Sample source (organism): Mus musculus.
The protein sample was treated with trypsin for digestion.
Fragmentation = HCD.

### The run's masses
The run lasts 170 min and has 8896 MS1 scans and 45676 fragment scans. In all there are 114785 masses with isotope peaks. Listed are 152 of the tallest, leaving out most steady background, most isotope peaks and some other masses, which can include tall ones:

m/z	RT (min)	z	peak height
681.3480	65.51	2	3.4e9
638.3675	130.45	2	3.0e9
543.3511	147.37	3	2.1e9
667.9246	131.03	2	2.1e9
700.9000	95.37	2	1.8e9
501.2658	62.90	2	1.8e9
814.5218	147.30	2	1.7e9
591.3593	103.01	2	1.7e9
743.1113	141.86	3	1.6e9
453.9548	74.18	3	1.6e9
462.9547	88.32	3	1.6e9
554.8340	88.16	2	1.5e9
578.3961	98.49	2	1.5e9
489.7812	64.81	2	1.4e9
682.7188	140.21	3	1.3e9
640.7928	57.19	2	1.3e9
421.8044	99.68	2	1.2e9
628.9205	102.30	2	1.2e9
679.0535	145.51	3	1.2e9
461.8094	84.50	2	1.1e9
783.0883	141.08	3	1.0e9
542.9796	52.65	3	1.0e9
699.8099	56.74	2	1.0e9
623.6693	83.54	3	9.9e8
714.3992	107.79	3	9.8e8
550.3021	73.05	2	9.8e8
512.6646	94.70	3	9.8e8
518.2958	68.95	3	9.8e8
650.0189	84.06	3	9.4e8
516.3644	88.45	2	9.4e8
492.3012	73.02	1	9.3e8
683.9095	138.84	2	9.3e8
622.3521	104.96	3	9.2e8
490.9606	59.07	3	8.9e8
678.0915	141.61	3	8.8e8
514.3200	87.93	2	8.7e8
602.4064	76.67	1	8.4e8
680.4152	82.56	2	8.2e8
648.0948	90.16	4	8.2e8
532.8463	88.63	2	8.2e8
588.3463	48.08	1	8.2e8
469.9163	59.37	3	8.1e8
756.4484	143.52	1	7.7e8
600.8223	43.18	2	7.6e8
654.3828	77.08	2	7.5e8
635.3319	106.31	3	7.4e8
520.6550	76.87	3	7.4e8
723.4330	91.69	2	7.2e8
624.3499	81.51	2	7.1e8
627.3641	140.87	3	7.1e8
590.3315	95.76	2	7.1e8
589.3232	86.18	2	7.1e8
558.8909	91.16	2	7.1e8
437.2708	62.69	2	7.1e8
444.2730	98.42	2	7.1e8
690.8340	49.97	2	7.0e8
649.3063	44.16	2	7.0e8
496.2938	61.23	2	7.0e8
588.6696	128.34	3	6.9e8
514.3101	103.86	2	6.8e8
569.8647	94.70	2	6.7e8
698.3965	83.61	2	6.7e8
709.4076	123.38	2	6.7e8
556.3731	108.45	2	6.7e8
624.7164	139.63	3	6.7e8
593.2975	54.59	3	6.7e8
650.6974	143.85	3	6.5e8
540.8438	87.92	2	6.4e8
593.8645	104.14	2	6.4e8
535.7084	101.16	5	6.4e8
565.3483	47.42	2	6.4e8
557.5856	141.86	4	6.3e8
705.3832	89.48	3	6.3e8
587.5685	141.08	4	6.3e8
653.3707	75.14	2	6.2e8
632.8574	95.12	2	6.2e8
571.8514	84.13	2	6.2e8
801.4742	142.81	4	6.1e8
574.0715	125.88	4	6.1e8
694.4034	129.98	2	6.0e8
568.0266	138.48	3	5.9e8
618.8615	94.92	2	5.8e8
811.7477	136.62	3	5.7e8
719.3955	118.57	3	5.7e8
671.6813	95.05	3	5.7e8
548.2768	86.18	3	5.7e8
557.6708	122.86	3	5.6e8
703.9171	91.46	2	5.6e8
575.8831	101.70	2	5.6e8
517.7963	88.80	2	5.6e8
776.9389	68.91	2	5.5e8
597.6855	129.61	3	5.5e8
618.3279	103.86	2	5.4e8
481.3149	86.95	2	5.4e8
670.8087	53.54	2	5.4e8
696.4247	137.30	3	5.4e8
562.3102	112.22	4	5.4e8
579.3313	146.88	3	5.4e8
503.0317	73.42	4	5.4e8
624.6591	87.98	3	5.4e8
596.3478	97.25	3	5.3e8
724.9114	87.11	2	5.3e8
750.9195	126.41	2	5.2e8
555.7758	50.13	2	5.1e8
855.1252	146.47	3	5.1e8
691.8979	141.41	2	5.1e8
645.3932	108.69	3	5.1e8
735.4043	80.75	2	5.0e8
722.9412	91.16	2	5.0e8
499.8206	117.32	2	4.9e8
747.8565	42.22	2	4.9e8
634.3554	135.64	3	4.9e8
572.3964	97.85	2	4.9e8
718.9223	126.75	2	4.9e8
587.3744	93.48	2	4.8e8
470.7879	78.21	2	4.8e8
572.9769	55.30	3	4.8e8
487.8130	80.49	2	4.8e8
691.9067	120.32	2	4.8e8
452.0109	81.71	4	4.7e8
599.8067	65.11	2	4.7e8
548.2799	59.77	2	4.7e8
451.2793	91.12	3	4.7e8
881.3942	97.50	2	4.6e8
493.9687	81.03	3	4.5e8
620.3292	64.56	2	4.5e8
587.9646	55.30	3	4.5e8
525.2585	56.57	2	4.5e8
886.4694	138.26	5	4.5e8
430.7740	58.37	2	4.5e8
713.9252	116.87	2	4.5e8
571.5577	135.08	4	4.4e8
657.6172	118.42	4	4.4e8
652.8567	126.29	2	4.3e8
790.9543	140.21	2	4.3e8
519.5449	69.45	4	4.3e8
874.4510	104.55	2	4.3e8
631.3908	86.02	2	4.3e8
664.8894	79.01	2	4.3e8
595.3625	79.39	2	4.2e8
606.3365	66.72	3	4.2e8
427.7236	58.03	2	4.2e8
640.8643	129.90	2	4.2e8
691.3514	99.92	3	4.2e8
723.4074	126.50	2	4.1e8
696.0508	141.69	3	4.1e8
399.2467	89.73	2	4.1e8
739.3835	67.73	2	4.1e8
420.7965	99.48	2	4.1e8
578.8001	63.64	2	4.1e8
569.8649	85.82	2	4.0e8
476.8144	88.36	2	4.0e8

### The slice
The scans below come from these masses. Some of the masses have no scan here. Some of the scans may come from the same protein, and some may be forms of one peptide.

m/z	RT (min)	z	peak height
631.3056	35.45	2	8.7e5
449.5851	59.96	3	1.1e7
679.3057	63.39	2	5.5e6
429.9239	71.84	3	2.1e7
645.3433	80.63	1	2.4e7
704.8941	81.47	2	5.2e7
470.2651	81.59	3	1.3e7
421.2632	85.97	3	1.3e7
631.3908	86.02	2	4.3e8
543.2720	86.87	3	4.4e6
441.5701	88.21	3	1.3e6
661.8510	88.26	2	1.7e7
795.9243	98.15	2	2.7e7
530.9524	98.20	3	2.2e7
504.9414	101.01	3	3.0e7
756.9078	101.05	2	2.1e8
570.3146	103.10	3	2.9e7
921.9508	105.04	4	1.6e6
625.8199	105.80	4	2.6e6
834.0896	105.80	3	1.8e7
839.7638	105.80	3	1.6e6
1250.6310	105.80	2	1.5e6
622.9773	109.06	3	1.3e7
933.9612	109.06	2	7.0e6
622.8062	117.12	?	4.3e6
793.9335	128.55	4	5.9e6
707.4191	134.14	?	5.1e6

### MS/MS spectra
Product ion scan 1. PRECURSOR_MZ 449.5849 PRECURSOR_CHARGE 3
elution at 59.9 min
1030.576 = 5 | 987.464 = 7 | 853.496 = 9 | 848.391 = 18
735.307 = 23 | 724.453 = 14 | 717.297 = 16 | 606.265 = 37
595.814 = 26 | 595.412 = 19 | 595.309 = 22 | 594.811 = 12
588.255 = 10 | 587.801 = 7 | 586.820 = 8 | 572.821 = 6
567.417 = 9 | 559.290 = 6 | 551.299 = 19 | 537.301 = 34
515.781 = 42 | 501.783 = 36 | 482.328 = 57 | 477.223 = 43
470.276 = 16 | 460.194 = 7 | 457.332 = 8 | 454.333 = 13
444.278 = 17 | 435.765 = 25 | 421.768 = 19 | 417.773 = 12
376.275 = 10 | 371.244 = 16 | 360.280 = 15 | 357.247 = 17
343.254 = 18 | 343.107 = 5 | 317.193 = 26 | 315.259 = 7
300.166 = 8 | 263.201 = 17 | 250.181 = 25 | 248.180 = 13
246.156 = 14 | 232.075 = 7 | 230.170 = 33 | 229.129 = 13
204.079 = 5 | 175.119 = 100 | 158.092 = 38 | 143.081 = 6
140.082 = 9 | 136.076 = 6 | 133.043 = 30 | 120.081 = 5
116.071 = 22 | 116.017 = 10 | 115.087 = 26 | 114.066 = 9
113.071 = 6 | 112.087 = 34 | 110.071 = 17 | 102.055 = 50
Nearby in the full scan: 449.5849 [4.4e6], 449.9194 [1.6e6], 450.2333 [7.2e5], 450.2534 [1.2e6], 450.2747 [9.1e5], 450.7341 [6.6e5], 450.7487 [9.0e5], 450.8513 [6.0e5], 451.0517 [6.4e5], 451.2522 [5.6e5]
Fragment assignments: y1 at 175.12, y2 at 246.16, y3 at 317.19, y4 at 477.22, y5 at 606.27, y6 at 735.31, y7 at 848.39, b1 at 343.25, b2²⁺ at 250.18, b4²⁺ at 371.24, b5²⁺ at 435.77, b6²⁺ at 515.78, b7²⁺ at 551.30, b8²⁺ at 586.82, y1-NH3 at 158.09, y2-NH3 at 229.13, y3-NH3 at 300.17, y4-NH3 at 460.19, y5-H2O at 588.26, y6-H2O at 717.30, y8-NH3 at 987.46, b2-NH3 at 482.33, b3-NH3 at 595.41, b4-NH3 at 724.45, b5-NH3 at 853.50, a1 at 315.26, int. AA-CO at 115.09, int. AA at 143.08, int. C[Carbamidomethyl]A-CO at 204.08, int. C[Carbamidomethyl]A at 232.08, immonium E at 102.06, immonium R-NH3 at 112.09, immonium C(cam) at 133.04, tag ion at 230.17
Call: [TMT6plex]-LRIEEC[Carbamidomethyl]AAR - near certain, 99%

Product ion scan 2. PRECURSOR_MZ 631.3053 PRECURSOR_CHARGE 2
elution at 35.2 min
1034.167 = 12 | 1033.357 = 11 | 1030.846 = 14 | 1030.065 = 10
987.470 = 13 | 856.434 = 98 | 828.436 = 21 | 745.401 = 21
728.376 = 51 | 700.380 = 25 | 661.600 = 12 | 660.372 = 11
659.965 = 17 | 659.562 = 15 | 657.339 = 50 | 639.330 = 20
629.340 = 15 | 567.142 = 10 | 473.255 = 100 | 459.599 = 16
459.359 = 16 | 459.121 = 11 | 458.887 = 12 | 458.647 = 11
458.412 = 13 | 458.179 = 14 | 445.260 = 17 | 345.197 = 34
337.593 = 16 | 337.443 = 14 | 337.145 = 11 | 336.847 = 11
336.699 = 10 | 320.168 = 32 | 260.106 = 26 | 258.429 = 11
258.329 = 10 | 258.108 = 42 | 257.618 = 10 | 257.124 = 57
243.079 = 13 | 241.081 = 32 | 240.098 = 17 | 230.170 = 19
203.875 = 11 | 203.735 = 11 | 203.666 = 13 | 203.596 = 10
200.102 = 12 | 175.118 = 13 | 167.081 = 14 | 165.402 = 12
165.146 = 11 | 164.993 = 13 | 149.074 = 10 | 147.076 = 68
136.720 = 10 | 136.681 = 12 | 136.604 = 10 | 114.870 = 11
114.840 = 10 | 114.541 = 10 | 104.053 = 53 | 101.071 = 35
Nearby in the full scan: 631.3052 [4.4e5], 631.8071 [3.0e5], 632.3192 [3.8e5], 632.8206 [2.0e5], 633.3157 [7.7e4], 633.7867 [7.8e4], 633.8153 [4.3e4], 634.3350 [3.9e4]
Fragment assignments: y1 at 147.08, b1 at 345.20, b2 at 473.26, b4 at 657.34, b5 at 728.38, b6 at 856.43, b7 at 987.47, y2-H2O at 257.12, y2-NH3 at 258.11, b4-H2O at 639.33, a2 at 445.26, a4 at 629.34, a5 at 700.38, a6 at 828.44, int. AQ at 200.10, int. QM at 260.11, immonium Q at 101.07, immonium M at 104.05, tag ion at 230.17
Call: [TMT6plex]-DQPSAQMQQ - near certain, 99%

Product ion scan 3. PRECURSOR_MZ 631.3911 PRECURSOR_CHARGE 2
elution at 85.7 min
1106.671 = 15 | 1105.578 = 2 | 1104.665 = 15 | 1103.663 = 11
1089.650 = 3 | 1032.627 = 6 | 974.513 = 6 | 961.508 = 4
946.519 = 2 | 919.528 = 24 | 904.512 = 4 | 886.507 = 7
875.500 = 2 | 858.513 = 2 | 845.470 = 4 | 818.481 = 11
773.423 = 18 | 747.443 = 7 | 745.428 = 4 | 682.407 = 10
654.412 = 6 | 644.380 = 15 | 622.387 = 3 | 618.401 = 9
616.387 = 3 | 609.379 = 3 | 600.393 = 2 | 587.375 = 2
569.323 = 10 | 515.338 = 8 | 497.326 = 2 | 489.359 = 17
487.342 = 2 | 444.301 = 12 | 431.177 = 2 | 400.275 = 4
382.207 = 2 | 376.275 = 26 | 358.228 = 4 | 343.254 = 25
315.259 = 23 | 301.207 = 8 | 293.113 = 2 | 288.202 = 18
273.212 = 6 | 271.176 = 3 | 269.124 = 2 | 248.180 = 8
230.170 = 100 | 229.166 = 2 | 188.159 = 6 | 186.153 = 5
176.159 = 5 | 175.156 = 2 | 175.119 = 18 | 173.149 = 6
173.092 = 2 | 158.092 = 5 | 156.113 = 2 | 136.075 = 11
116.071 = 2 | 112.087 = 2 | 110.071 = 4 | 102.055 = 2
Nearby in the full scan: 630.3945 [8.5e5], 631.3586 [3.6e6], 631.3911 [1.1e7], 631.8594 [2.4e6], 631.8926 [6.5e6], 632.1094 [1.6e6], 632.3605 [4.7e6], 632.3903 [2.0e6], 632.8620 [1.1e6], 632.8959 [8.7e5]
Fragment assignments: y1 at 376.28, y2 at 489.36, y3 at 618.40, y4 at 747.44, y5 at 818.48, y6 at 919.53, b1 at 343.25, b2 at 444.30, b3 at 515.34, b4 at 644.38, b5 at 773.42, b6 at 886.51, y3-H2O at 600.39, b3-H2O at 497.33, a1 at 315.26, a3 at 487.34, a4 at 616.39, a5 at 745.43, a6 at 858.51, p-H2O²⁺ at 622.39, int. TAEE at 431.18, immonium E at 102.06, tag ion at 230.17
Call: [TMT6plex]-LTAEELK[TMT6plex] - toss-up, 50%; [TMT6plex]-ITAEELK[TMT6plex] - long shot, 30%; [TMT6plex]-ITAEEIK[TMT6plex] - long shot, 15%

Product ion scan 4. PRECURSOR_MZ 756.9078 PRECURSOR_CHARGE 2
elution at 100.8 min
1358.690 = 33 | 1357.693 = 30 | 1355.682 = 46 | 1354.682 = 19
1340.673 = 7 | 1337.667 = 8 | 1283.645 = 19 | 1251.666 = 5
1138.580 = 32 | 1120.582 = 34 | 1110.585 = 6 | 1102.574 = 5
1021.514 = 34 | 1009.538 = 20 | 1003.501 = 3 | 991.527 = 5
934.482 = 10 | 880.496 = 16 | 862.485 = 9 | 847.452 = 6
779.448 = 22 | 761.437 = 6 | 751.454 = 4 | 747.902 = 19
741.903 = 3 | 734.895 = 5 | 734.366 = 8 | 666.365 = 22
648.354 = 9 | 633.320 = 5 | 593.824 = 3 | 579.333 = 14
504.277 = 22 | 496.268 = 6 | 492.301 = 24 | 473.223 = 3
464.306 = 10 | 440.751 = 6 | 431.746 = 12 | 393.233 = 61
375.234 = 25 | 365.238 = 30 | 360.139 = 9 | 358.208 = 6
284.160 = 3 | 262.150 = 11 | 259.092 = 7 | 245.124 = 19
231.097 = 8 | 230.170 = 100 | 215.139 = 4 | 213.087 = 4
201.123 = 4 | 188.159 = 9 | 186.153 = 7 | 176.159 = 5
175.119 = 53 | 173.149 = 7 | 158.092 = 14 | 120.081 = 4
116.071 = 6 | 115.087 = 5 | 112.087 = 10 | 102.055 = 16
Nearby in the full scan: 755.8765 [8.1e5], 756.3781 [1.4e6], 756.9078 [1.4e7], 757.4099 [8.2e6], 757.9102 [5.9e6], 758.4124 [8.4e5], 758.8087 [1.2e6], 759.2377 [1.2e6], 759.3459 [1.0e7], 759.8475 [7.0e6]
Fragment assignments: y1 at 175.12, y2 at 262.15, y3 at 375.23, y4 at 504.28, y5 at 633.32, y6 at 734.37, y7 at 847.45, y8 at 934.48, y9 at 1021.51, y10 at 1120.58, b1 at 393.23, b2 at 492.30, b3 at 579.33, b4 at 666.37, b5 at 779.45, b6 at 880.50, b7 at 1009.54, b8 at 1138.58, b9 at 1251.67, y1-NH3 at 158.09, y2-NH3 at 245.12, y3-NH3 at 358.21, y9-H2O at 1003.50, y10-H2O at 1102.57, b4-H2O at 648.35, b5-H2O at 761.44, b6-H2O at 862.49, b7-H2O at 991.53, a1 at 365.24, a2 at 464.31, a5 at 751.45, a8 at 1110.59, p-H2O²⁺ at 747.90, int. SL at 201.12, int. TE-H2O at 213.09, int. LT at 215.14, int. TE at 231.10, int. EE at 259.09, int. TEE at 360.14, int. LTEE at 473.22, immonium E at 102.06, immonium R-NH3 at 112.09, tag ion at 230.17
Call: [TMT6plex]-YVSSLTEEISR - near certain, 99%

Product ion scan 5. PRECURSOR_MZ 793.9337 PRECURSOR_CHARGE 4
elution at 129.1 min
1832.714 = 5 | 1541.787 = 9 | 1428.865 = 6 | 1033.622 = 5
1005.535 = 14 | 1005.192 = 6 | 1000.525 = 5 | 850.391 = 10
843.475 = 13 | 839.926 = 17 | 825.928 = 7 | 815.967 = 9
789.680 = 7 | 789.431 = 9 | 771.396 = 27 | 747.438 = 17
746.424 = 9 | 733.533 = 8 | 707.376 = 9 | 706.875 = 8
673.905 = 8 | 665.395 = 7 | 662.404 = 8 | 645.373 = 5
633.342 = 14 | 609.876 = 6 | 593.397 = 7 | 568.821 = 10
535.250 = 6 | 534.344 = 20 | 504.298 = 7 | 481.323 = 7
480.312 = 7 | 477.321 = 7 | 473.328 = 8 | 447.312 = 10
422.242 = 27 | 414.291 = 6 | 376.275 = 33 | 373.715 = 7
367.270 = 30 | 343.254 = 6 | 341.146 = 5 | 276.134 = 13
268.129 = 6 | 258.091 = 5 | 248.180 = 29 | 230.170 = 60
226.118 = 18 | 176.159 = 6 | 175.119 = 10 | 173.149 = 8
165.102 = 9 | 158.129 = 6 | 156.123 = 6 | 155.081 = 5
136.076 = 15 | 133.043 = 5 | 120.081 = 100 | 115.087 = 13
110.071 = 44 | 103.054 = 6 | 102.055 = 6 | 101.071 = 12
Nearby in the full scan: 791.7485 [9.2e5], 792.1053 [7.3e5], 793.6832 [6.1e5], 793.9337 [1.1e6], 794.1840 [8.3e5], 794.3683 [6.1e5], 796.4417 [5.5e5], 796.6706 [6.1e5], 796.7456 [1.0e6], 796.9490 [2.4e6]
Fragment assignments: y1 at 376.28, y2 at 733.53, y2²⁺ at 367.27, y4²⁺ at 481.32, y6²⁺ at 609.88, y7²⁺ at 673.91, y8²⁺ at 747.44, y9²⁺ at 815.97, b4²⁺ at 504.30, b5²⁺ at 568.82, b6²⁺ at 633.34, b7²⁺ at 706.88, b8 at 1541.79, b8²⁺ at 771.40, b9²⁺ at 839.93, y7-NH3²⁺ at 665.40, p-NH3⁴⁺ at 789.43, int. FQ at 276.13, immonium Q at 101.07, immonium E at 102.06, immonium H at 110.07, immonium F at 120.08, immonium Y at 136.08, tag ion at 230.17, b7²⁺ M+1 at 707.38, p-NH3⁴⁺ M+1 at 789.68
Call: [TMT6plex]-EK[TMT6plex]YQEEFEHFQQELDK[TMT6plex]K[TMT6plex] at M+1 - near certain, 99%

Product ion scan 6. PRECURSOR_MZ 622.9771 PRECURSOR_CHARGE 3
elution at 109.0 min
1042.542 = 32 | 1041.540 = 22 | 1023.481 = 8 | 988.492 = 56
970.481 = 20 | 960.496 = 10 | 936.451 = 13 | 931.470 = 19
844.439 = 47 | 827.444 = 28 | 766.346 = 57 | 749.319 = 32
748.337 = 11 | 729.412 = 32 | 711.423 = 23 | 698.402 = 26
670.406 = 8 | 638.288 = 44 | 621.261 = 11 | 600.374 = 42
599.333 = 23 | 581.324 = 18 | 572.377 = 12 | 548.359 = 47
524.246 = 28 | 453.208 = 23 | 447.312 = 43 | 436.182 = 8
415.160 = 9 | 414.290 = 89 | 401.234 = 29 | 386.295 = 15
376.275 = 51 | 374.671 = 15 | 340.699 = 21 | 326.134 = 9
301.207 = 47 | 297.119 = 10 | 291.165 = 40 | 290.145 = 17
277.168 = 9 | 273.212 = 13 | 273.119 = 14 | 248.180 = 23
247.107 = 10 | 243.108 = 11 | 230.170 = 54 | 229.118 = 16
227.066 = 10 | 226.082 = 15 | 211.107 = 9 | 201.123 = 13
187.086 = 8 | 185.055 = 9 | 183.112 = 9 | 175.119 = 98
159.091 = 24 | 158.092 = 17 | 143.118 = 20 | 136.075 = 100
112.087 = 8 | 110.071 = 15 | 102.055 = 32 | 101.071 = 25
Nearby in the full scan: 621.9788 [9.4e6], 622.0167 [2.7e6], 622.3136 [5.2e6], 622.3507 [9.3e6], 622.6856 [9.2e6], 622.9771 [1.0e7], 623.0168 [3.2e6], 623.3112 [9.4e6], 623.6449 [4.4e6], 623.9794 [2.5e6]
Fragment assignments: y1 at 175.12, y2 at 290.15, y3 at 453.21, y4 at 524.25, y5 at 638.29, y6 at 766.35, y8 at 936.45, y9 at 1023.48, b1 at 301.21, b2 at 414.29, b3 at 600.37, b4 at 729.41, b5 at 844.44, b6 at 931.47, b7 at 988.49, y1-NH3 at 158.09, y2-NH3 at 273.12, y3-NH3 at 436.18, y5-NH3 at 621.26, y6-H2O at 748.34, y6-NH3 at 749.32, y6-H2O²⁺ at 374.67, b7-H2O at 970.48, a1 at 273.21, a2 at 386.30, a3 at 572.38, a7 at 960.50, int. QN at 243.11, immonium Q at 101.07, immonium E at 102.06, immonium R-NH3 at 112.09, immonium Y at 136.08, immonium W at 159.09, tag ion at 230.17
Call: [TMT6plex]-ALWEDSGIQNAYDR - near certain, 99%
Probable second peptide in the scan: [TMT6plex]-GNPTVEVDLYTAK[TMT6plex], charge 3, m/z 622.35; its peaks: y1 at 376.28, b2 at 401.23, y2 at 447.31, y3 at 548.36, b4 at 599.33, b5 at 698.40, y4 at 711.42, b6 at 827.44, b8 at 1041.54

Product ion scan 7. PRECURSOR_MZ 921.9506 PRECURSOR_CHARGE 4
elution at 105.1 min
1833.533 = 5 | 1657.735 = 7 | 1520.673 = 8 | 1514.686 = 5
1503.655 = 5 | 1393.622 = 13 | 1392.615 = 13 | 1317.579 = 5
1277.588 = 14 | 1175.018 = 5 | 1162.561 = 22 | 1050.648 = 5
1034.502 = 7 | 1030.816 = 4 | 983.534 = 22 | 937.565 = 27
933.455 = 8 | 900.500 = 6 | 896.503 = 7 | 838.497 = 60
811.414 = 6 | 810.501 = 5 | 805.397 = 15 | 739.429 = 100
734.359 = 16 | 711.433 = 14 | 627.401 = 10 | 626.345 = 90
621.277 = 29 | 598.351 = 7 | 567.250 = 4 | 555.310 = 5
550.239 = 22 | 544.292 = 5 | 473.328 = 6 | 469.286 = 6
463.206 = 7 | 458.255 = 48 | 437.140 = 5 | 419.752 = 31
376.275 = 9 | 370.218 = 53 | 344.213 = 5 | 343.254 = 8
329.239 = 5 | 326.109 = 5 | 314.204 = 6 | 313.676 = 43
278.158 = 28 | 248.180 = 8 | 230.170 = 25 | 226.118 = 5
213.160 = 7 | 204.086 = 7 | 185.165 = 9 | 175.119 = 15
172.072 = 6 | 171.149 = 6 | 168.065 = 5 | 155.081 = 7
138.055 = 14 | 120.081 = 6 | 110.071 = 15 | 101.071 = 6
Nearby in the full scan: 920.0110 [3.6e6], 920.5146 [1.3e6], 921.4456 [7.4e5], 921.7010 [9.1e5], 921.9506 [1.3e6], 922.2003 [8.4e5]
Fragment assignments: y1 at 175.12, y3 at 463.21, y4 at 550.24, y5 at 621.28, y6 at 734.36, y7 at 805.40, y8 at 933.46, y9 at 1034.50, y11 at 1162.56, y12 at 1277.59, y13 at 1392.62, y14 at 1520.67, y15 at 1657.74, b1 at 344.21, b2 at 458.26, b3 at 555.31, b4 at 626.35, b5 at 739.43, b6 at 838.50, b7 at 937.57, b8 at 1050.65, y14-NH3 at 1503.66, a4 at 598.35, a5 at 711.43, a6 at 810.50, int. GN at 172.07, int. IV-CO at 185.17, int. IV at 213.16, immonium Q at 101.07, immonium H at 110.07, tag ion at 230.17, y13 M+1 at 1393.62
Call: [TMT6plex]-NNPAIVVIGNNGQINYDHQN[Deamidated]DGATQALASC[Carbamidomethyl]QR at M+2 - very likely, 90%

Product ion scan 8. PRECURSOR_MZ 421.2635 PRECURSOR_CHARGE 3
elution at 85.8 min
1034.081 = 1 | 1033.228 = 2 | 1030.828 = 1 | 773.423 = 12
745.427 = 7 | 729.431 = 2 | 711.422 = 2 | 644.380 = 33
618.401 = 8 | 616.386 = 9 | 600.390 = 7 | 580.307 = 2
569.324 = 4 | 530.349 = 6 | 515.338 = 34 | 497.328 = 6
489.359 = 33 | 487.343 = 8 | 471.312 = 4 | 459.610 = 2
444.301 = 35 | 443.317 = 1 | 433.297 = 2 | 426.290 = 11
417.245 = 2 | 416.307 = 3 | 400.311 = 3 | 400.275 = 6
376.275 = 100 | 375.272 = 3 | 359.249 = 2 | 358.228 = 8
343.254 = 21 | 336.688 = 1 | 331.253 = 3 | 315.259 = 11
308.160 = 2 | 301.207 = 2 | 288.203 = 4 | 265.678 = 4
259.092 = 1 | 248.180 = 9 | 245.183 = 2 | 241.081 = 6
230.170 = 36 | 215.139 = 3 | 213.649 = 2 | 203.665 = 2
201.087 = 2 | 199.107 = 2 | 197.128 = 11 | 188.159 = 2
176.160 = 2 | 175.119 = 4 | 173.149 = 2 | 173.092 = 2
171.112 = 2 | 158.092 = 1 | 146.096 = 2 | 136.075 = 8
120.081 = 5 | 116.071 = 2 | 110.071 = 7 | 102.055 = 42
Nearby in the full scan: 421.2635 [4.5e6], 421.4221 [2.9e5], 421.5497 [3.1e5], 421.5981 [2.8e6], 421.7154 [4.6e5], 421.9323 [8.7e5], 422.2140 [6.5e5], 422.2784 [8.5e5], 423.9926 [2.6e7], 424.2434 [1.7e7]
Fragment assignments: y1 at 376.28, y2 at 489.36, y2²⁺ at 245.18, y3 at 618.40, b1 at 343.25, b2 at 444.30, b3 at 515.34, b4 at 644.38, b5 at 773.42, y1-NH3 at 359.25, y3-H2O at 600.39, y4-H2O at 729.43, b2-H2O at 426.29, b3-H2O at 497.33, a1 at 315.26, a2 at 416.31, a3 at 487.34, a4 at 616.39, a5 at 745.43, int. TA at 173.09, int. AE at 201.09, int. EE-H2O at 241.08, int. EE at 259.09, immonium E at 102.06, tag ion at 230.17
Call: [TMT6plex]-LTAEELK[TMT6plex] - toss-up, 50%; [TMT6plex]-ITAEELK[TMT6plex] - long shot, 30%; [TMT6plex]-ITAEEIK[TMT6plex] - long shot, 15%

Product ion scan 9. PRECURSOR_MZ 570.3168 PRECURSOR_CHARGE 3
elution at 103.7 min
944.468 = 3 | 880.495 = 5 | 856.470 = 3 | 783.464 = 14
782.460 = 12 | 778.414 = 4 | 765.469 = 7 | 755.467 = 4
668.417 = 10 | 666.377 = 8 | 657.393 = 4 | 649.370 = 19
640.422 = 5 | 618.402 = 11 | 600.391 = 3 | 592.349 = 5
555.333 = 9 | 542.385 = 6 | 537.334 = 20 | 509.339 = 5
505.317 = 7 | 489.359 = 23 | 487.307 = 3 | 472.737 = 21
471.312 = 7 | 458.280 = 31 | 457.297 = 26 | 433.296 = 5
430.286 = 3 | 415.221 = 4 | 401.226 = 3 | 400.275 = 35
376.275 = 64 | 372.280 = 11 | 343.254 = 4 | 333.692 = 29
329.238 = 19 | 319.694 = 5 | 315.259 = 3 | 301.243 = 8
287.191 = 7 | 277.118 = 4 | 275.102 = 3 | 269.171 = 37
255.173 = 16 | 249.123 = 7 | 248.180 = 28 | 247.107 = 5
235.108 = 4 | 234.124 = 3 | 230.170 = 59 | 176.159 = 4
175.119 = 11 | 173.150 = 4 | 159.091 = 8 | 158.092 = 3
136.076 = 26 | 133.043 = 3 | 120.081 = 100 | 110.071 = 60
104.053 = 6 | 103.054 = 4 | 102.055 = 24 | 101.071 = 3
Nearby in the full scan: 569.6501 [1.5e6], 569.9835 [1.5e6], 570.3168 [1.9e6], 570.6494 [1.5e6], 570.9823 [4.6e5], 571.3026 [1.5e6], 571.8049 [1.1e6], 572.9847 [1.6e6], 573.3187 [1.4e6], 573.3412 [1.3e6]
Fragment assignments: y1 at 376.28, y2 at 489.36, y3 at 618.40, y4 at 765.47, y5 at 880.50, b1 at 287.19, b2 at 400.28, b3 at 537.33, b3²⁺ at 269.17, b4 at 666.38, b4²⁺ at 333.69, b5²⁺ at 415.22, b6 at 944.47, b6²⁺ at 472.74, y3-H2O at 600.39, a2 at 372.28, a3 at 509.34, int. FE-CO at 249.12, int. FE at 277.12, immonium E at 102.06, immonium H at 110.07, immonium F at 120.08, immonium Y at 136.08, tag ion at 230.17
Call: [TMT6plex]-GIHEYDFEIK[TMT6plex] - near certain, 99%

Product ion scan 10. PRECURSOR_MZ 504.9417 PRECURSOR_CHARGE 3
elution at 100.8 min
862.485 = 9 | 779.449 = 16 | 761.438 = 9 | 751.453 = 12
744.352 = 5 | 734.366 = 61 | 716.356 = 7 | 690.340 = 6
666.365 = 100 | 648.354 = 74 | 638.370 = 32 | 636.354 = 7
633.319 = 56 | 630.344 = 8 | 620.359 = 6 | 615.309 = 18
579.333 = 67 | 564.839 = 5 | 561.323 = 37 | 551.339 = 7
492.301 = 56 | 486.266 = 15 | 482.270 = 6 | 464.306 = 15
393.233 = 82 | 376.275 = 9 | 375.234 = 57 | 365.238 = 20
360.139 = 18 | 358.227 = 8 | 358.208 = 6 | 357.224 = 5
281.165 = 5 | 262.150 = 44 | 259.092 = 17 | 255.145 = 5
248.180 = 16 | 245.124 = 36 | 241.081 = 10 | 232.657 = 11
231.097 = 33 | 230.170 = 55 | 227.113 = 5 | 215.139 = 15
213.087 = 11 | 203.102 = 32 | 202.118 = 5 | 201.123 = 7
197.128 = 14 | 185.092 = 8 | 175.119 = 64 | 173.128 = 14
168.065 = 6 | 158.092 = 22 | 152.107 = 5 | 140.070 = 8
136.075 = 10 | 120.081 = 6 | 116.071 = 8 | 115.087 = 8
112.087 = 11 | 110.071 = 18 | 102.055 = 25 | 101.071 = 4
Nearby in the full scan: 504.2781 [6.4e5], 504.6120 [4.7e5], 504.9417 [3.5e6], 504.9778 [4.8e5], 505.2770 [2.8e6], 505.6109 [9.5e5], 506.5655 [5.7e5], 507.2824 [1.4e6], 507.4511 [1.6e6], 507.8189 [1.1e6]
The same neutral mass as scan 4, at another charge and at about the same time. Shared peaks include that scan's b3, b4, b5, y1, y2, y3, y5 and y6.
Fragment assignments: y1 at 175.12, y2 at 262.15, y3 at 375.23, y5 at 633.32, y6 at 734.37, b1 at 393.23, b2 at 492.30, b3 at 579.33, b4 at 666.37, b5 at 779.45, y1-NH3 at 158.09, y2-NH3 at 245.12, y3-H2O at 357.22, y3-NH3 at 358.21, y4-H2O at 486.27, y5-H2O at 615.31, y6-H2O at 716.36, b3-H2O at 561.32, b4-H2O at 648.35, b5-H2O at 761.44, b6-H2O at 862.49, a1 at 365.24, a2 at 464.31, a3 at 551.34, a4 at 638.37, a5 at 751.45, int. SL-CO at 173.13, int. LT-H2O at 197.13, int. SL at 201.12, int. TE-CO at 203.10, int. TE-H2O at 213.09, int. LT at 215.14, int. TE at 231.10, int. EE-H2O at 241.08, int. EE at 259.09, int. TEE at 360.14, immonium E at 102.06, immonium R-NH3 at 112.09, immonium Y at 136.08, tag ion at 230.17
Call: [TMT6plex]-YVSSLTEEISR - near certain, 99%

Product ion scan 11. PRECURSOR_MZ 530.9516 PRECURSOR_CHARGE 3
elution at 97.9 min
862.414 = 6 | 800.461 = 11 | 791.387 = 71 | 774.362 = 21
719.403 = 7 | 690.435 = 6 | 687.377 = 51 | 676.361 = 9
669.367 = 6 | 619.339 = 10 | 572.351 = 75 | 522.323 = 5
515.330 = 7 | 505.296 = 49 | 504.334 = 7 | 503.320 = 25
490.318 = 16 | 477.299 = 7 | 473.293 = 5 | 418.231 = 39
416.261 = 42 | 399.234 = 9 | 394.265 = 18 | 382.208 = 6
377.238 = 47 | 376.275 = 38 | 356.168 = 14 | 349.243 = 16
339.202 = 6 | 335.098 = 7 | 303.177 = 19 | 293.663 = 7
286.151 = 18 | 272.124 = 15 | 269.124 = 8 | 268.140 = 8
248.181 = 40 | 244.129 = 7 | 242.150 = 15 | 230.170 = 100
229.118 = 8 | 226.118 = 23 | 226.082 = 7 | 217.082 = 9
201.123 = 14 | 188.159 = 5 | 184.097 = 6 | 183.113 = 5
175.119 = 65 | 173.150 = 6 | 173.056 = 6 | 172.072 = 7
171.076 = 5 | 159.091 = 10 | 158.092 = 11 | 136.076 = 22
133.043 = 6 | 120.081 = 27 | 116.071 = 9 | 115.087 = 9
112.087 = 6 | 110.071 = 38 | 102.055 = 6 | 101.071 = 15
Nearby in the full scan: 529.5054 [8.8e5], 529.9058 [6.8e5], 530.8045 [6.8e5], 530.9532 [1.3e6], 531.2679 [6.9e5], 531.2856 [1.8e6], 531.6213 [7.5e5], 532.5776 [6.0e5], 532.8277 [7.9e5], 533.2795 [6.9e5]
Fragment assignments: y1 at 175.12, y2 at 303.18, y3 at 416.26, y4 at 515.33, y5 at 572.35, y6 at 687.38, y7 at 800.46, b1 at 377.24, b2 at 505.30, b3 at 619.34, b4 at 676.36, b5 at 791.39, y1-NH3 at 158.09, y2-NH3 at 286.15, y3-NH3 at 399.23, y6-H2O at 669.37, b5-NH3 at 774.36, a1 at 349.24, a2 at 477.30, int. NG at 172.07, int. GD at 173.06, int. DI-CO at 201.12, int. DI at 229.12, int. LQ at 242.15, int. DGV at 272.12, immonium Q at 101.07, immonium R-NH3 at 112.09, immonium F at 120.08, tag ion at 230.17
Call: [TMT6plex]-FQNGDIDGVLQR - near certain, 99%

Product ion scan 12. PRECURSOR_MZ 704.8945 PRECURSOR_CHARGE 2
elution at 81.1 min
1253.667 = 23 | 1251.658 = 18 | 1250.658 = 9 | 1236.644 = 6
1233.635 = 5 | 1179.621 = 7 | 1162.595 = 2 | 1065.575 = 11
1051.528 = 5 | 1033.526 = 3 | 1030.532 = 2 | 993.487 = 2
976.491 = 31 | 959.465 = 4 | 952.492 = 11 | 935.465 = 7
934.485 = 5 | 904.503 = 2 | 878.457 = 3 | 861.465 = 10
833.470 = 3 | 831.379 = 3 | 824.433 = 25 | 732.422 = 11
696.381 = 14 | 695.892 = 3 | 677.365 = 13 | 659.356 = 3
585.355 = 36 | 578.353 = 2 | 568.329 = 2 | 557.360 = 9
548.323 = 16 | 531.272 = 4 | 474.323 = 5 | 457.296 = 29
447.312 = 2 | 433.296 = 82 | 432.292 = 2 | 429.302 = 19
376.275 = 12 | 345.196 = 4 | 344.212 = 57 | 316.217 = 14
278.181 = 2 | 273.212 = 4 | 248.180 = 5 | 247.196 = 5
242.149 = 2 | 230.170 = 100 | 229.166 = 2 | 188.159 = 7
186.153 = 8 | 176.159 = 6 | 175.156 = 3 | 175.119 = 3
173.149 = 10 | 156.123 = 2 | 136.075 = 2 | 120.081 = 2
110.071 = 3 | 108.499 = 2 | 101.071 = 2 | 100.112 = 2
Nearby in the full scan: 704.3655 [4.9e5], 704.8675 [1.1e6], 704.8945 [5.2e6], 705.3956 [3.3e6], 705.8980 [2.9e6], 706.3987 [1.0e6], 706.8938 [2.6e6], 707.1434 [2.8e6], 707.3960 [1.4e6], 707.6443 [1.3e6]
Fragment assignments: y1 at 376.28, y2 at 433.30, y3 at 548.32, y4 at 677.37, y5 at 824.43, y6 at 952.49, y7 at 1065.58, b1 at 344.21, b2 at 457.30, b3 at 585.36, b4 at 732.42, b5 at 861.47, b6 at 976.49, y4-H2O at 659.36, y6-H2O at 934.49, y6-NH3 at 935.47, b3-NH3 at 568.33, b6-NH3 at 959.47, a1 at 316.22, a2 at 429.30, a3 at 557.36, a5 at 833.47, p-H2O²⁺ at 695.89, p-NH3²⁺ at 696.38, int. LQ at 242.15, immonium Q at 101.07, immonium F at 120.08, tag ion at 230.17
Call: [TMT6plex]-NLQFEDGK[TMT6plex] - near certain, 99%
Probable second peptide in the scan: [TMT6plex]-WDGNEMAK[TMT6plex], charge 2, m/z 704.87; its peaks: y2 at 447.31, b2 at 531.27, y3 at 578.35, b5 at 831.38, y6 at 878.46, y7 at 993.49

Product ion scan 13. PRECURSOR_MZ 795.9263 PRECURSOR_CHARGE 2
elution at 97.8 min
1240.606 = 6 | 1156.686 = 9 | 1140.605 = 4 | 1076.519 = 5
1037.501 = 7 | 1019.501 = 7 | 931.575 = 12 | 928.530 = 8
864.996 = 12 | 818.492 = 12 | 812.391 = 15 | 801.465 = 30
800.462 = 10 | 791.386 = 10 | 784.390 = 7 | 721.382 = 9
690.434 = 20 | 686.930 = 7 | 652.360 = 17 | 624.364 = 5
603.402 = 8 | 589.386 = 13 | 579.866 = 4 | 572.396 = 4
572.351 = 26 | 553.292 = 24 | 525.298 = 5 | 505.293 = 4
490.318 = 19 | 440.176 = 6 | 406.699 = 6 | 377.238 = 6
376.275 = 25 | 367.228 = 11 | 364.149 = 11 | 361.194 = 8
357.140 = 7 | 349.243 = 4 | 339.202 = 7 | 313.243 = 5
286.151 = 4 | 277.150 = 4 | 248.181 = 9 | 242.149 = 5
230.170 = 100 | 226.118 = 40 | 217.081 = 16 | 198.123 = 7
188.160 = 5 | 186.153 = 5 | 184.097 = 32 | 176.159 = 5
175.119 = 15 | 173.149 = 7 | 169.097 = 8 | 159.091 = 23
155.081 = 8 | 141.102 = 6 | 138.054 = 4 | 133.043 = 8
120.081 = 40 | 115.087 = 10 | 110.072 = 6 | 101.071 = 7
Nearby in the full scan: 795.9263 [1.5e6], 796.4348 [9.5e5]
The same neutral mass as scan 11, in a different charge state and at about the same time. Shared peaks include scan 11's b1, b2, b5, y1, y5 and y7.
Fragment assignments: y1 at 175.12, y5 at 572.35, y7 at 800.46, b1 at 377.24, b2 at 505.29, b5 at 791.39, b7 at 1019.50, b8 at 1076.52, y2-NH3 at 286.15, a1 at 349.24, immonium Q at 101.07, immonium F at 120.08, tag ion at 230.17
Call: [TMT6plex]-FQNGDIDGVLQR - near certain, 99%

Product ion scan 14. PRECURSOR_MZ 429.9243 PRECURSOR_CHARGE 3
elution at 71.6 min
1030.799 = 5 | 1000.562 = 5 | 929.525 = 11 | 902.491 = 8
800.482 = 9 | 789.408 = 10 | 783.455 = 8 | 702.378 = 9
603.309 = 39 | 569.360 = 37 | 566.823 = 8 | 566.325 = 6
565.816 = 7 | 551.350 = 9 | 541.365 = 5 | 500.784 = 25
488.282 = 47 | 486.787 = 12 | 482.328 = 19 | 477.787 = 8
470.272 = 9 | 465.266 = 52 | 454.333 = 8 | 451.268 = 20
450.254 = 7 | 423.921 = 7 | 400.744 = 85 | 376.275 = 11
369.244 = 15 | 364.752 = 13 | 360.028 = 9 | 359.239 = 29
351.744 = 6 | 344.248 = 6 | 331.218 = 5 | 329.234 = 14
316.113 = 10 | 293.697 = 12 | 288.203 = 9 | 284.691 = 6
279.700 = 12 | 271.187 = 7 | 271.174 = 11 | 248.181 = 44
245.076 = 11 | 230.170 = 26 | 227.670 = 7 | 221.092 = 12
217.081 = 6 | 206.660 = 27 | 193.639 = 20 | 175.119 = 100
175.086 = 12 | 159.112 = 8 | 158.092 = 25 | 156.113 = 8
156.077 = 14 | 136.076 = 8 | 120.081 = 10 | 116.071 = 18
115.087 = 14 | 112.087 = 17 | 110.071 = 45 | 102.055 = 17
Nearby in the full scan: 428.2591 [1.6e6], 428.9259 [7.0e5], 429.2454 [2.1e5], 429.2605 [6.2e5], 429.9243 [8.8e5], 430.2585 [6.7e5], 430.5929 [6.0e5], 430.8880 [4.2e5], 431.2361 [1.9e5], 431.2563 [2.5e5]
Fragment assignments: y1 at 175.12, y2 at 288.20, y3 at 359.24, y4 at 488.28, y5 at 603.31, y6 at 702.38, y7 at 789.41, y8 at 902.49, b1²⁺ at 193.64, b3²⁺ at 293.70, b5 at 800.48, b5²⁺ at 400.74, b6 at 929.53, b6²⁺ at 465.27, b7 at 1000.56, b7²⁺ at 500.78, y1-NH3 at 158.09, y2-NH3 at 271.17, y4-H2O at 470.27, b2-NH3 at 482.33, b3-NH3 at 569.36, b3-H2O²⁺ at 284.69, b5-NH3 at 783.46, p-H2O³⁺ at 423.92, int. DE-CO at 217.08, int. DE at 245.08, int. DEA at 316.11, immonium E at 102.06, immonium R-NH3 at 112.09, tag ion at 230.17
Call: [TMT6plex]-RISVDEALR - near certain, 99%

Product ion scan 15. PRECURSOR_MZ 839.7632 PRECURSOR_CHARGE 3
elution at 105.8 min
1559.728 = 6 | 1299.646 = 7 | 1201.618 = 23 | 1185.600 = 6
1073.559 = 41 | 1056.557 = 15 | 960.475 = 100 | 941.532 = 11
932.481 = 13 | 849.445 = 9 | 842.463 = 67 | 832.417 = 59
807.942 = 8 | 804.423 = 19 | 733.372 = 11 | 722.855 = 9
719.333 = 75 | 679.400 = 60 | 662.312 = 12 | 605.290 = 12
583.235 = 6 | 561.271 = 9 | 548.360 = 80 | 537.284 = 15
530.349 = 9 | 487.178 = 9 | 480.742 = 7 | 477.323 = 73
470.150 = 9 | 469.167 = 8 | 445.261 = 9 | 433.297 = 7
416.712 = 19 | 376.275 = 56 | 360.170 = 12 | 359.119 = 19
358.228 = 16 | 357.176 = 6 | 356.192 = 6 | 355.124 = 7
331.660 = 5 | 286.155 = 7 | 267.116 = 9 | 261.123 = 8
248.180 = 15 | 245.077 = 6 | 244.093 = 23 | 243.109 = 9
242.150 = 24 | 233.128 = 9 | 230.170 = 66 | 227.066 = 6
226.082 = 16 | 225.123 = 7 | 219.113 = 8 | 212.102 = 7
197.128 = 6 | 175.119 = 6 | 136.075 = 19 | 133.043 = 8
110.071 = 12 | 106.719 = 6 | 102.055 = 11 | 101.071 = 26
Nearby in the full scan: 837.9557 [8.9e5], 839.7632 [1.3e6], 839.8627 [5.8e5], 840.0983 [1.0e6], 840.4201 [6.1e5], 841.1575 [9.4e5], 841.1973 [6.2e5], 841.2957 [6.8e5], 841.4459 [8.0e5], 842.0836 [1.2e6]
Fragment assignments: y1 at 376.28, y2 at 477.32, y3 at 548.36, b1 at 358.23, b2 at 445.26, b3 at 605.29, b4 at 662.31, b5 at 719.33, b6 at 832.42, b7 at 960.48, b8 at 1073.56, b9 at 1201.62, b12 at 1559.73, y3-H2O at 530.35, a6 at 804.42, a7 at 932.48, int. NE-H2O at 226.08, int. ED-H2O at 227.07, int. LQ at 242.15, int. QN at 243.11, int. NE at 244.09, int. ED at 245.08, int. LQN at 356.19, int. NED at 359.12, int. QNED at 487.18, immonium Q at 101.07, immonium E at 102.06, immonium C(cam) at 133.04, immonium Y at 136.08, tag ion at 230.17
Call: [TMT6plex]-QSC[Carbamidomethyl]GGLQLQNEDVYM[Oxidation]ATK[TMT6plex] at M+1 - very likely, 90%

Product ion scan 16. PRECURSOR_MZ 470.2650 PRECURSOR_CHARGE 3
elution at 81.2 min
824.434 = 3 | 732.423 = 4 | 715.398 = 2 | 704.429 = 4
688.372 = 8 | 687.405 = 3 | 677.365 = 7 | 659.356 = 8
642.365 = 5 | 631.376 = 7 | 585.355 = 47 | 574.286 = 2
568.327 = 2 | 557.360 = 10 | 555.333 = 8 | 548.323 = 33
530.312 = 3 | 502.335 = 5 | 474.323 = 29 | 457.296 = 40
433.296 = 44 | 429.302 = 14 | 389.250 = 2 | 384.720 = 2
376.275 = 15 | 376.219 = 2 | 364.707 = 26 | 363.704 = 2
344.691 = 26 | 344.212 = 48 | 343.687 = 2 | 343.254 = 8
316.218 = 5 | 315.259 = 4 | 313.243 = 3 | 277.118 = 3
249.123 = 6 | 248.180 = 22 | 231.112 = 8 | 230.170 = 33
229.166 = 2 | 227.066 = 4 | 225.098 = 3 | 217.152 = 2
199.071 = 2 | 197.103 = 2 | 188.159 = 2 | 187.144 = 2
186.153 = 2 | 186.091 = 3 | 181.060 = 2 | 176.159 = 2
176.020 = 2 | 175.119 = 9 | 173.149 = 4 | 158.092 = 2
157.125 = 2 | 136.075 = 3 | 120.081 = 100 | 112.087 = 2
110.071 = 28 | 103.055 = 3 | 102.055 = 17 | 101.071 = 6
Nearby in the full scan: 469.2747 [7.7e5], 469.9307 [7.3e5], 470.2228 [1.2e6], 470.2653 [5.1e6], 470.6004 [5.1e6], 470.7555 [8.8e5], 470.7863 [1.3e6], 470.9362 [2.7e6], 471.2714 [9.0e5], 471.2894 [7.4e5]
Same neutral mass as scan 12, in a different charge state and at about the same time. Shared peaks include scan 12's b2, b3, b4, y1, y2, y3, y4 and y5.
Fragment assignments: y1 at 376.28, y2 at 433.30, y2²⁺ at 217.15, y3 at 548.32, y4 at 677.37, y5 at 824.43, b1 at 344.21, b2 at 457.30, b3 at 585.36, b4 at 732.42, y3-H2O at 530.31, y4-H2O at 659.36, b3-NH3 at 568.33, b4-NH3 at 715.40, a1 at 316.22, a2 at 429.30, a3 at 557.36, a4 at 704.43, int. FE-CO at 249.12, int. FE at 277.12, immonium Q at 101.07, immonium E at 102.06, immonium F at 120.08, tag ion at 230.17
Call: [TMT6plex]-NLQFEDGK[TMT6plex] - near certain, 99%

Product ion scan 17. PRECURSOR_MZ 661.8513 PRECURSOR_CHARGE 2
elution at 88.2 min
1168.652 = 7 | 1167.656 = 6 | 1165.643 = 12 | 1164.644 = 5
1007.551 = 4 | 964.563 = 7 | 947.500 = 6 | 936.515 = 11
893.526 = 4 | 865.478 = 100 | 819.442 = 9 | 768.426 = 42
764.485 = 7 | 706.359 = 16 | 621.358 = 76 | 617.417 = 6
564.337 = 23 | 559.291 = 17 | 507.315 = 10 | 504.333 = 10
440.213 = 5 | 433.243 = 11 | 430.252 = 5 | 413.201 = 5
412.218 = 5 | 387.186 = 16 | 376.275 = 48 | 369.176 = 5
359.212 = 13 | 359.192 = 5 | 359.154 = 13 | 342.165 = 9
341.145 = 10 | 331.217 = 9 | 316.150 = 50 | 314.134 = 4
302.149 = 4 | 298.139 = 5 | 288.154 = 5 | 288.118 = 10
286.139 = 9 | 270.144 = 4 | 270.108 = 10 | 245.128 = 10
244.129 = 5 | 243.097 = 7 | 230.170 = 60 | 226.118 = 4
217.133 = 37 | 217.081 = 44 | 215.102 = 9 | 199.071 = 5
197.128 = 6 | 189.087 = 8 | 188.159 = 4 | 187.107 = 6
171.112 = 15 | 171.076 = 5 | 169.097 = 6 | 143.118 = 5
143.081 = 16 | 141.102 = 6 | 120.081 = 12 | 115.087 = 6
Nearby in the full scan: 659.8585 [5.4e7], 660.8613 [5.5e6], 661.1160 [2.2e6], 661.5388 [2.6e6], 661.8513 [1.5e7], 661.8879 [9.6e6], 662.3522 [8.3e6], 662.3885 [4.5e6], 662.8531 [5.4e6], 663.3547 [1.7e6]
Fragment assignments: y1 at 376.28, y2 at 507.32, y3 at 564.34, y4 at 621.36, y5 at 768.43, y6 at 865.48, y6²⁺ at 433.24, y7 at 936.52, y8 at 1007.55, b2 at 217.08, b3 at 316.15, b4 at 387.19, b2-H2O at 199.07, b3-H2O at 298.14, b4-H2O at 369.18, b5-H2O at 440.21, a2 at 189.09, a3 at 288.15, a4 at 359.19, int. AA-CO at 115.09, int. AP-CO at 141.10, int. AA at 143.08, int. VA-CO at 143.12, int. AP at 169.10, int. VA at 171.11, int. DV-CO at 187.11, int. DV at 215.10, int. PF-CO at 217.13, int. PF at 245.13, int. DVA at 286.14, int. PFG at 302.15, immonium F at 120.08, tag ion at 230.17
Call: TDVAAPFGGMK[TMT6plex] - near certain, 99%

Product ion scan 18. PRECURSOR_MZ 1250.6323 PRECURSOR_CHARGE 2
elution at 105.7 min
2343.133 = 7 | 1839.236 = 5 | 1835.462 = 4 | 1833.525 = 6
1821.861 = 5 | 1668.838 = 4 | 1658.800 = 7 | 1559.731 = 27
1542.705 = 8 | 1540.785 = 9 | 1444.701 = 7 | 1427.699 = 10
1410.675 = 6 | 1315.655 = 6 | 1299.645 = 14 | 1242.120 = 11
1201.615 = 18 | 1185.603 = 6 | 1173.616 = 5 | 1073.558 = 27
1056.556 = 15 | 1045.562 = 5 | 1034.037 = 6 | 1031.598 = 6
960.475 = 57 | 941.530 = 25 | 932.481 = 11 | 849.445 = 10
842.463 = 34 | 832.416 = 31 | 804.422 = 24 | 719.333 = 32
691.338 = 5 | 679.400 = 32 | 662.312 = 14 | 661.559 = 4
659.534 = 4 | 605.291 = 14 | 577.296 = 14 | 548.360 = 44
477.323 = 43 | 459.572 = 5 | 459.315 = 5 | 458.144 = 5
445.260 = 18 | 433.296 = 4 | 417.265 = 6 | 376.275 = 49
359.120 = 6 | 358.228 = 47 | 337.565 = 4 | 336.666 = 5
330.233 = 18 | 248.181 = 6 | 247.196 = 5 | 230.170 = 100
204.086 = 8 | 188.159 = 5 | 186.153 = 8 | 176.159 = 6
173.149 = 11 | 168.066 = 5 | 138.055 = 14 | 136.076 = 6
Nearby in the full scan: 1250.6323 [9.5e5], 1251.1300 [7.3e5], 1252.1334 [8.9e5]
Fragment assignments: y1 at 376.28, y2 at 477.32, y3 at 548.36, y4 at 679.40, y5 at 842.46, y6 at 941.53, y7 at 1056.56, y8 at 1185.60, y9 at 1299.65, y10 at 1427.70, y11 at 1540.79, y12 at 1668.84, b1 at 358.23, b2 at 445.26, b3 at 605.29, b4 at 662.31, b5 at 719.33, b6 at 832.42, b7 at 960.48, b8 at 1073.56, b9 at 1201.62, b10 at 1315.66, b11 at 1444.70, b12 at 1559.73, b13 at 1658.80, b14 at 1821.86, y2-H2O at 459.32, y10-NH3 at 1410.68, b12-NH3 at 1542.71, a1 at 330.23, a2 at 417.27, a3 at 577.30, a5 at 691.34, a6 at 804.42, a7 at 932.48, a8 at 1045.56, a9 at 1173.62, p-NH3²⁺ at 1242.12, int. NED at 359.12, immonium Y at 136.08, tag ion at 230.17
Call: [TMT6plex]-QSC[Carbamidomethyl]GGLQLQNEDVYMATK[TMT6plex] - near certain, 99%

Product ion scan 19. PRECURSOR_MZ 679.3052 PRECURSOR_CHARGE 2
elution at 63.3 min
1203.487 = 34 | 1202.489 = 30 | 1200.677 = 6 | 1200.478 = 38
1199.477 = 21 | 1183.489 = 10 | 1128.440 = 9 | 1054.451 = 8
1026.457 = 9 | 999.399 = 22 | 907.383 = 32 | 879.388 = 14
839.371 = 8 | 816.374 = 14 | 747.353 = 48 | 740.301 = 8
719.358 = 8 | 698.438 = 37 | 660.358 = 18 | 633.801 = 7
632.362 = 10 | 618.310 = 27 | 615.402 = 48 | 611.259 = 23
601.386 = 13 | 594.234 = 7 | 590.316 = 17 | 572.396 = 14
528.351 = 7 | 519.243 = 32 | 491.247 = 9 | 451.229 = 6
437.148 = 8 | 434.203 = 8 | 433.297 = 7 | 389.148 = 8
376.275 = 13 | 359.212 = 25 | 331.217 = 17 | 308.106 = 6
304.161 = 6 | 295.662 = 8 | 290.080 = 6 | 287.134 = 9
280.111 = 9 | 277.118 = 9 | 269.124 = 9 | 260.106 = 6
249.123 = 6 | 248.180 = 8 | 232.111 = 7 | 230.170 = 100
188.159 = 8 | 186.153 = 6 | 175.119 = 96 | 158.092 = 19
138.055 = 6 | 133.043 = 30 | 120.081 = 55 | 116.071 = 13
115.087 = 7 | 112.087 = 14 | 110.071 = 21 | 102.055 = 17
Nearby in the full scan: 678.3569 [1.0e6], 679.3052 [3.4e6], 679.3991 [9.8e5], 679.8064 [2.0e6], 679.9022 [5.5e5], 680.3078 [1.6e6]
Fragment assignments: y1 at 175.12, y2 at 304.16, y3 at 451.23, y4 at 611.26, y5 at 740.30, y6 at 839.37, y7 at 999.40, b1 at 359.21, b2 at 519.24, b3 at 618.31, b4 at 747.35, b5 at 907.38, b6 at 1054.45, b7 at 1183.49, y1-NH3 at 158.09, y2-NH3 at 287.13, y3-NH3 at 434.20, y4-NH3 at 594.23, a1 at 331.22, a2 at 491.25, a3 at 590.32, a4 at 719.36, a5 at 879.39, a6 at 1026.46, int. C[Carbamidomethyl]V-CO at 232.11, int. FE-CO at 249.12, int. C[Carbamidomethyl]V at 260.11, int. FE at 277.12, int. C[Carbamidomethyl]F-CO at 280.11, int. EC[Carbamidomethyl] at 290.08, int. C[Carbamidomethyl]F at 308.11, int. C[Carbamidomethyl]VE at 389.15, int. EC[Carbamidomethyl]F at 437.15, immonium E at 102.06, immonium R-NH3 at 112.09, immonium F at 120.08, immonium C(cam) at 133.04, tag ion at 230.17
Call: [TMT6plex]-EC[Carbamidomethyl]VEC[Carbamidomethyl]FER - near certain, 99%

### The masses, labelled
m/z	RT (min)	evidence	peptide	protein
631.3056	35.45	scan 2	[TMT6plex]-DQPSAQMQQ	Mapk9 (or a close relative)
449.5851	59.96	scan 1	[TMT6plex]-LRIEEC[Carbamidomethyl]AAR	Mmut
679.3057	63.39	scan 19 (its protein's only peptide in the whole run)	[TMT6plex]-EC[Carbamidomethyl]VEC[Carbamidomethyl]FER	Ttc27 (rests on one peptide)
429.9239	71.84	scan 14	[TMT6plex]-RISVDEALR	Mapk9 (or a close relative)
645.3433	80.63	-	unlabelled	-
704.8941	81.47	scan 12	[TMT6plex]-NLQFEDGK[TMT6plex]	Aldh1l2
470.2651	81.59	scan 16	[TMT6plex]-NLQFEDGK[TMT6plex]	Aldh1l2
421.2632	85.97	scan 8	[TMT6plex]-LTAEELK[TMT6plex] (I or L uncertain)	Aldh1l2 (or a close relative)
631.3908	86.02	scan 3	[TMT6plex]-LTAEELK[TMT6plex] (I or L uncertain)	Aldh1l2 (or a close relative)
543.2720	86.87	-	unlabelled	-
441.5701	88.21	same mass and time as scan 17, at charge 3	TDVAAPFGGMK[TMT6plex]	Aldh1l2
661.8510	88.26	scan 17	TDVAAPFGGMK[TMT6plex]	Aldh1l2
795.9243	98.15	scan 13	[TMT6plex]-FQNGDIDGVLQR	Aldh1l2
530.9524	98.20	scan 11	[TMT6plex]-FQNGDIDGVLQR	Aldh1l2
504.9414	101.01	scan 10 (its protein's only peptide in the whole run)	[TMT6plex]-YVSSLTEEISR	Lman1 (rests on one peptide)
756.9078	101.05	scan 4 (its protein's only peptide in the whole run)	[TMT6plex]-YVSSLTEEISR	Lman1 (rests on one peptide)
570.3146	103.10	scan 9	[TMT6plex]-GIHEYDFEIK[TMT6plex]	Gna13
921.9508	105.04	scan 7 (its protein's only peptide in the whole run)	[TMT6plex]-NNPAIVVIGNNGQINYDHQN[Deamidated]DGATQALASC[Carbamidomethyl]QR at M+2	Lman1 (rests on one peptide)
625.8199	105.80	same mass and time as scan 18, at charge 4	[TMT6plex]-QSC[Carbamidomethyl]GGLQLQNEDVYMATK[TMT6plex]	Aldh1l2
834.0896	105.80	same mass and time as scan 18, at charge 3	[TMT6plex]-QSC[Carbamidomethyl]GGLQLQNEDVYMATK[TMT6plex]	Aldh1l2
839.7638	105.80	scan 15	[TMT6plex]-QSC[Carbamidomethyl]GGLQLQNEDVYM[Oxidation]ATK[TMT6plex] at M+1	Aldh1l2
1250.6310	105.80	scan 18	[TMT6plex]-QSC[Carbamidomethyl]GGLQLQNEDVYMATK[TMT6plex]	Aldh1l2
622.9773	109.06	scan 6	[TMT6plex]-ALWEDSGIQNAYDR	Gna13
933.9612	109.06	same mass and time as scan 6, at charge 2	[TMT6plex]-ALWEDSGIQNAYDR	Gna13
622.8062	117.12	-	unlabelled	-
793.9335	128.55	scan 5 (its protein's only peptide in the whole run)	[TMT6plex]-EK[TMT6plex]YQEEFEHFQQELDK[TMT6plex]K[TMT6plex] at M+1	Lman1 (rests on one peptide)
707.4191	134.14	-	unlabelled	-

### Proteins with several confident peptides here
- Scans 2 and 14: 2 peptides of Isoform Alpha-1 of Mitogen-activated protein kinase 9 (Mapk9, Q9WTU6-2). These scans cover residues 309-317 and 373-381 of its 381 residues. Each could also come from a close relative.
- Scans 3, 8, 11, 12, 13, 15, 16, 17 and 18: 5 peptides of Mitochondrial 10-formyltetrahydrofolate dehydrogenase (Aldh1l2, Q8K009). These scans cover residues 312-319, 337-343, 387-404, 836-847 and 887-897 of its 923 residues. 1 of the peptides could also come from a close relative.
- Scans 4, 5, 7 and 10: 3 peptides of Protein ERGIC-53 (Lman1, Q9D0F3). These scans cover residues 169-200, 295-311 and 370-380 of its 517 residues.
- Scans 6 and 9: 2 peptides of Guanine nucleotide-binding protein subunit alpha-13 (Gna13, P27601). These scans cover residues 151-164 and 205-214 of its 377 residues.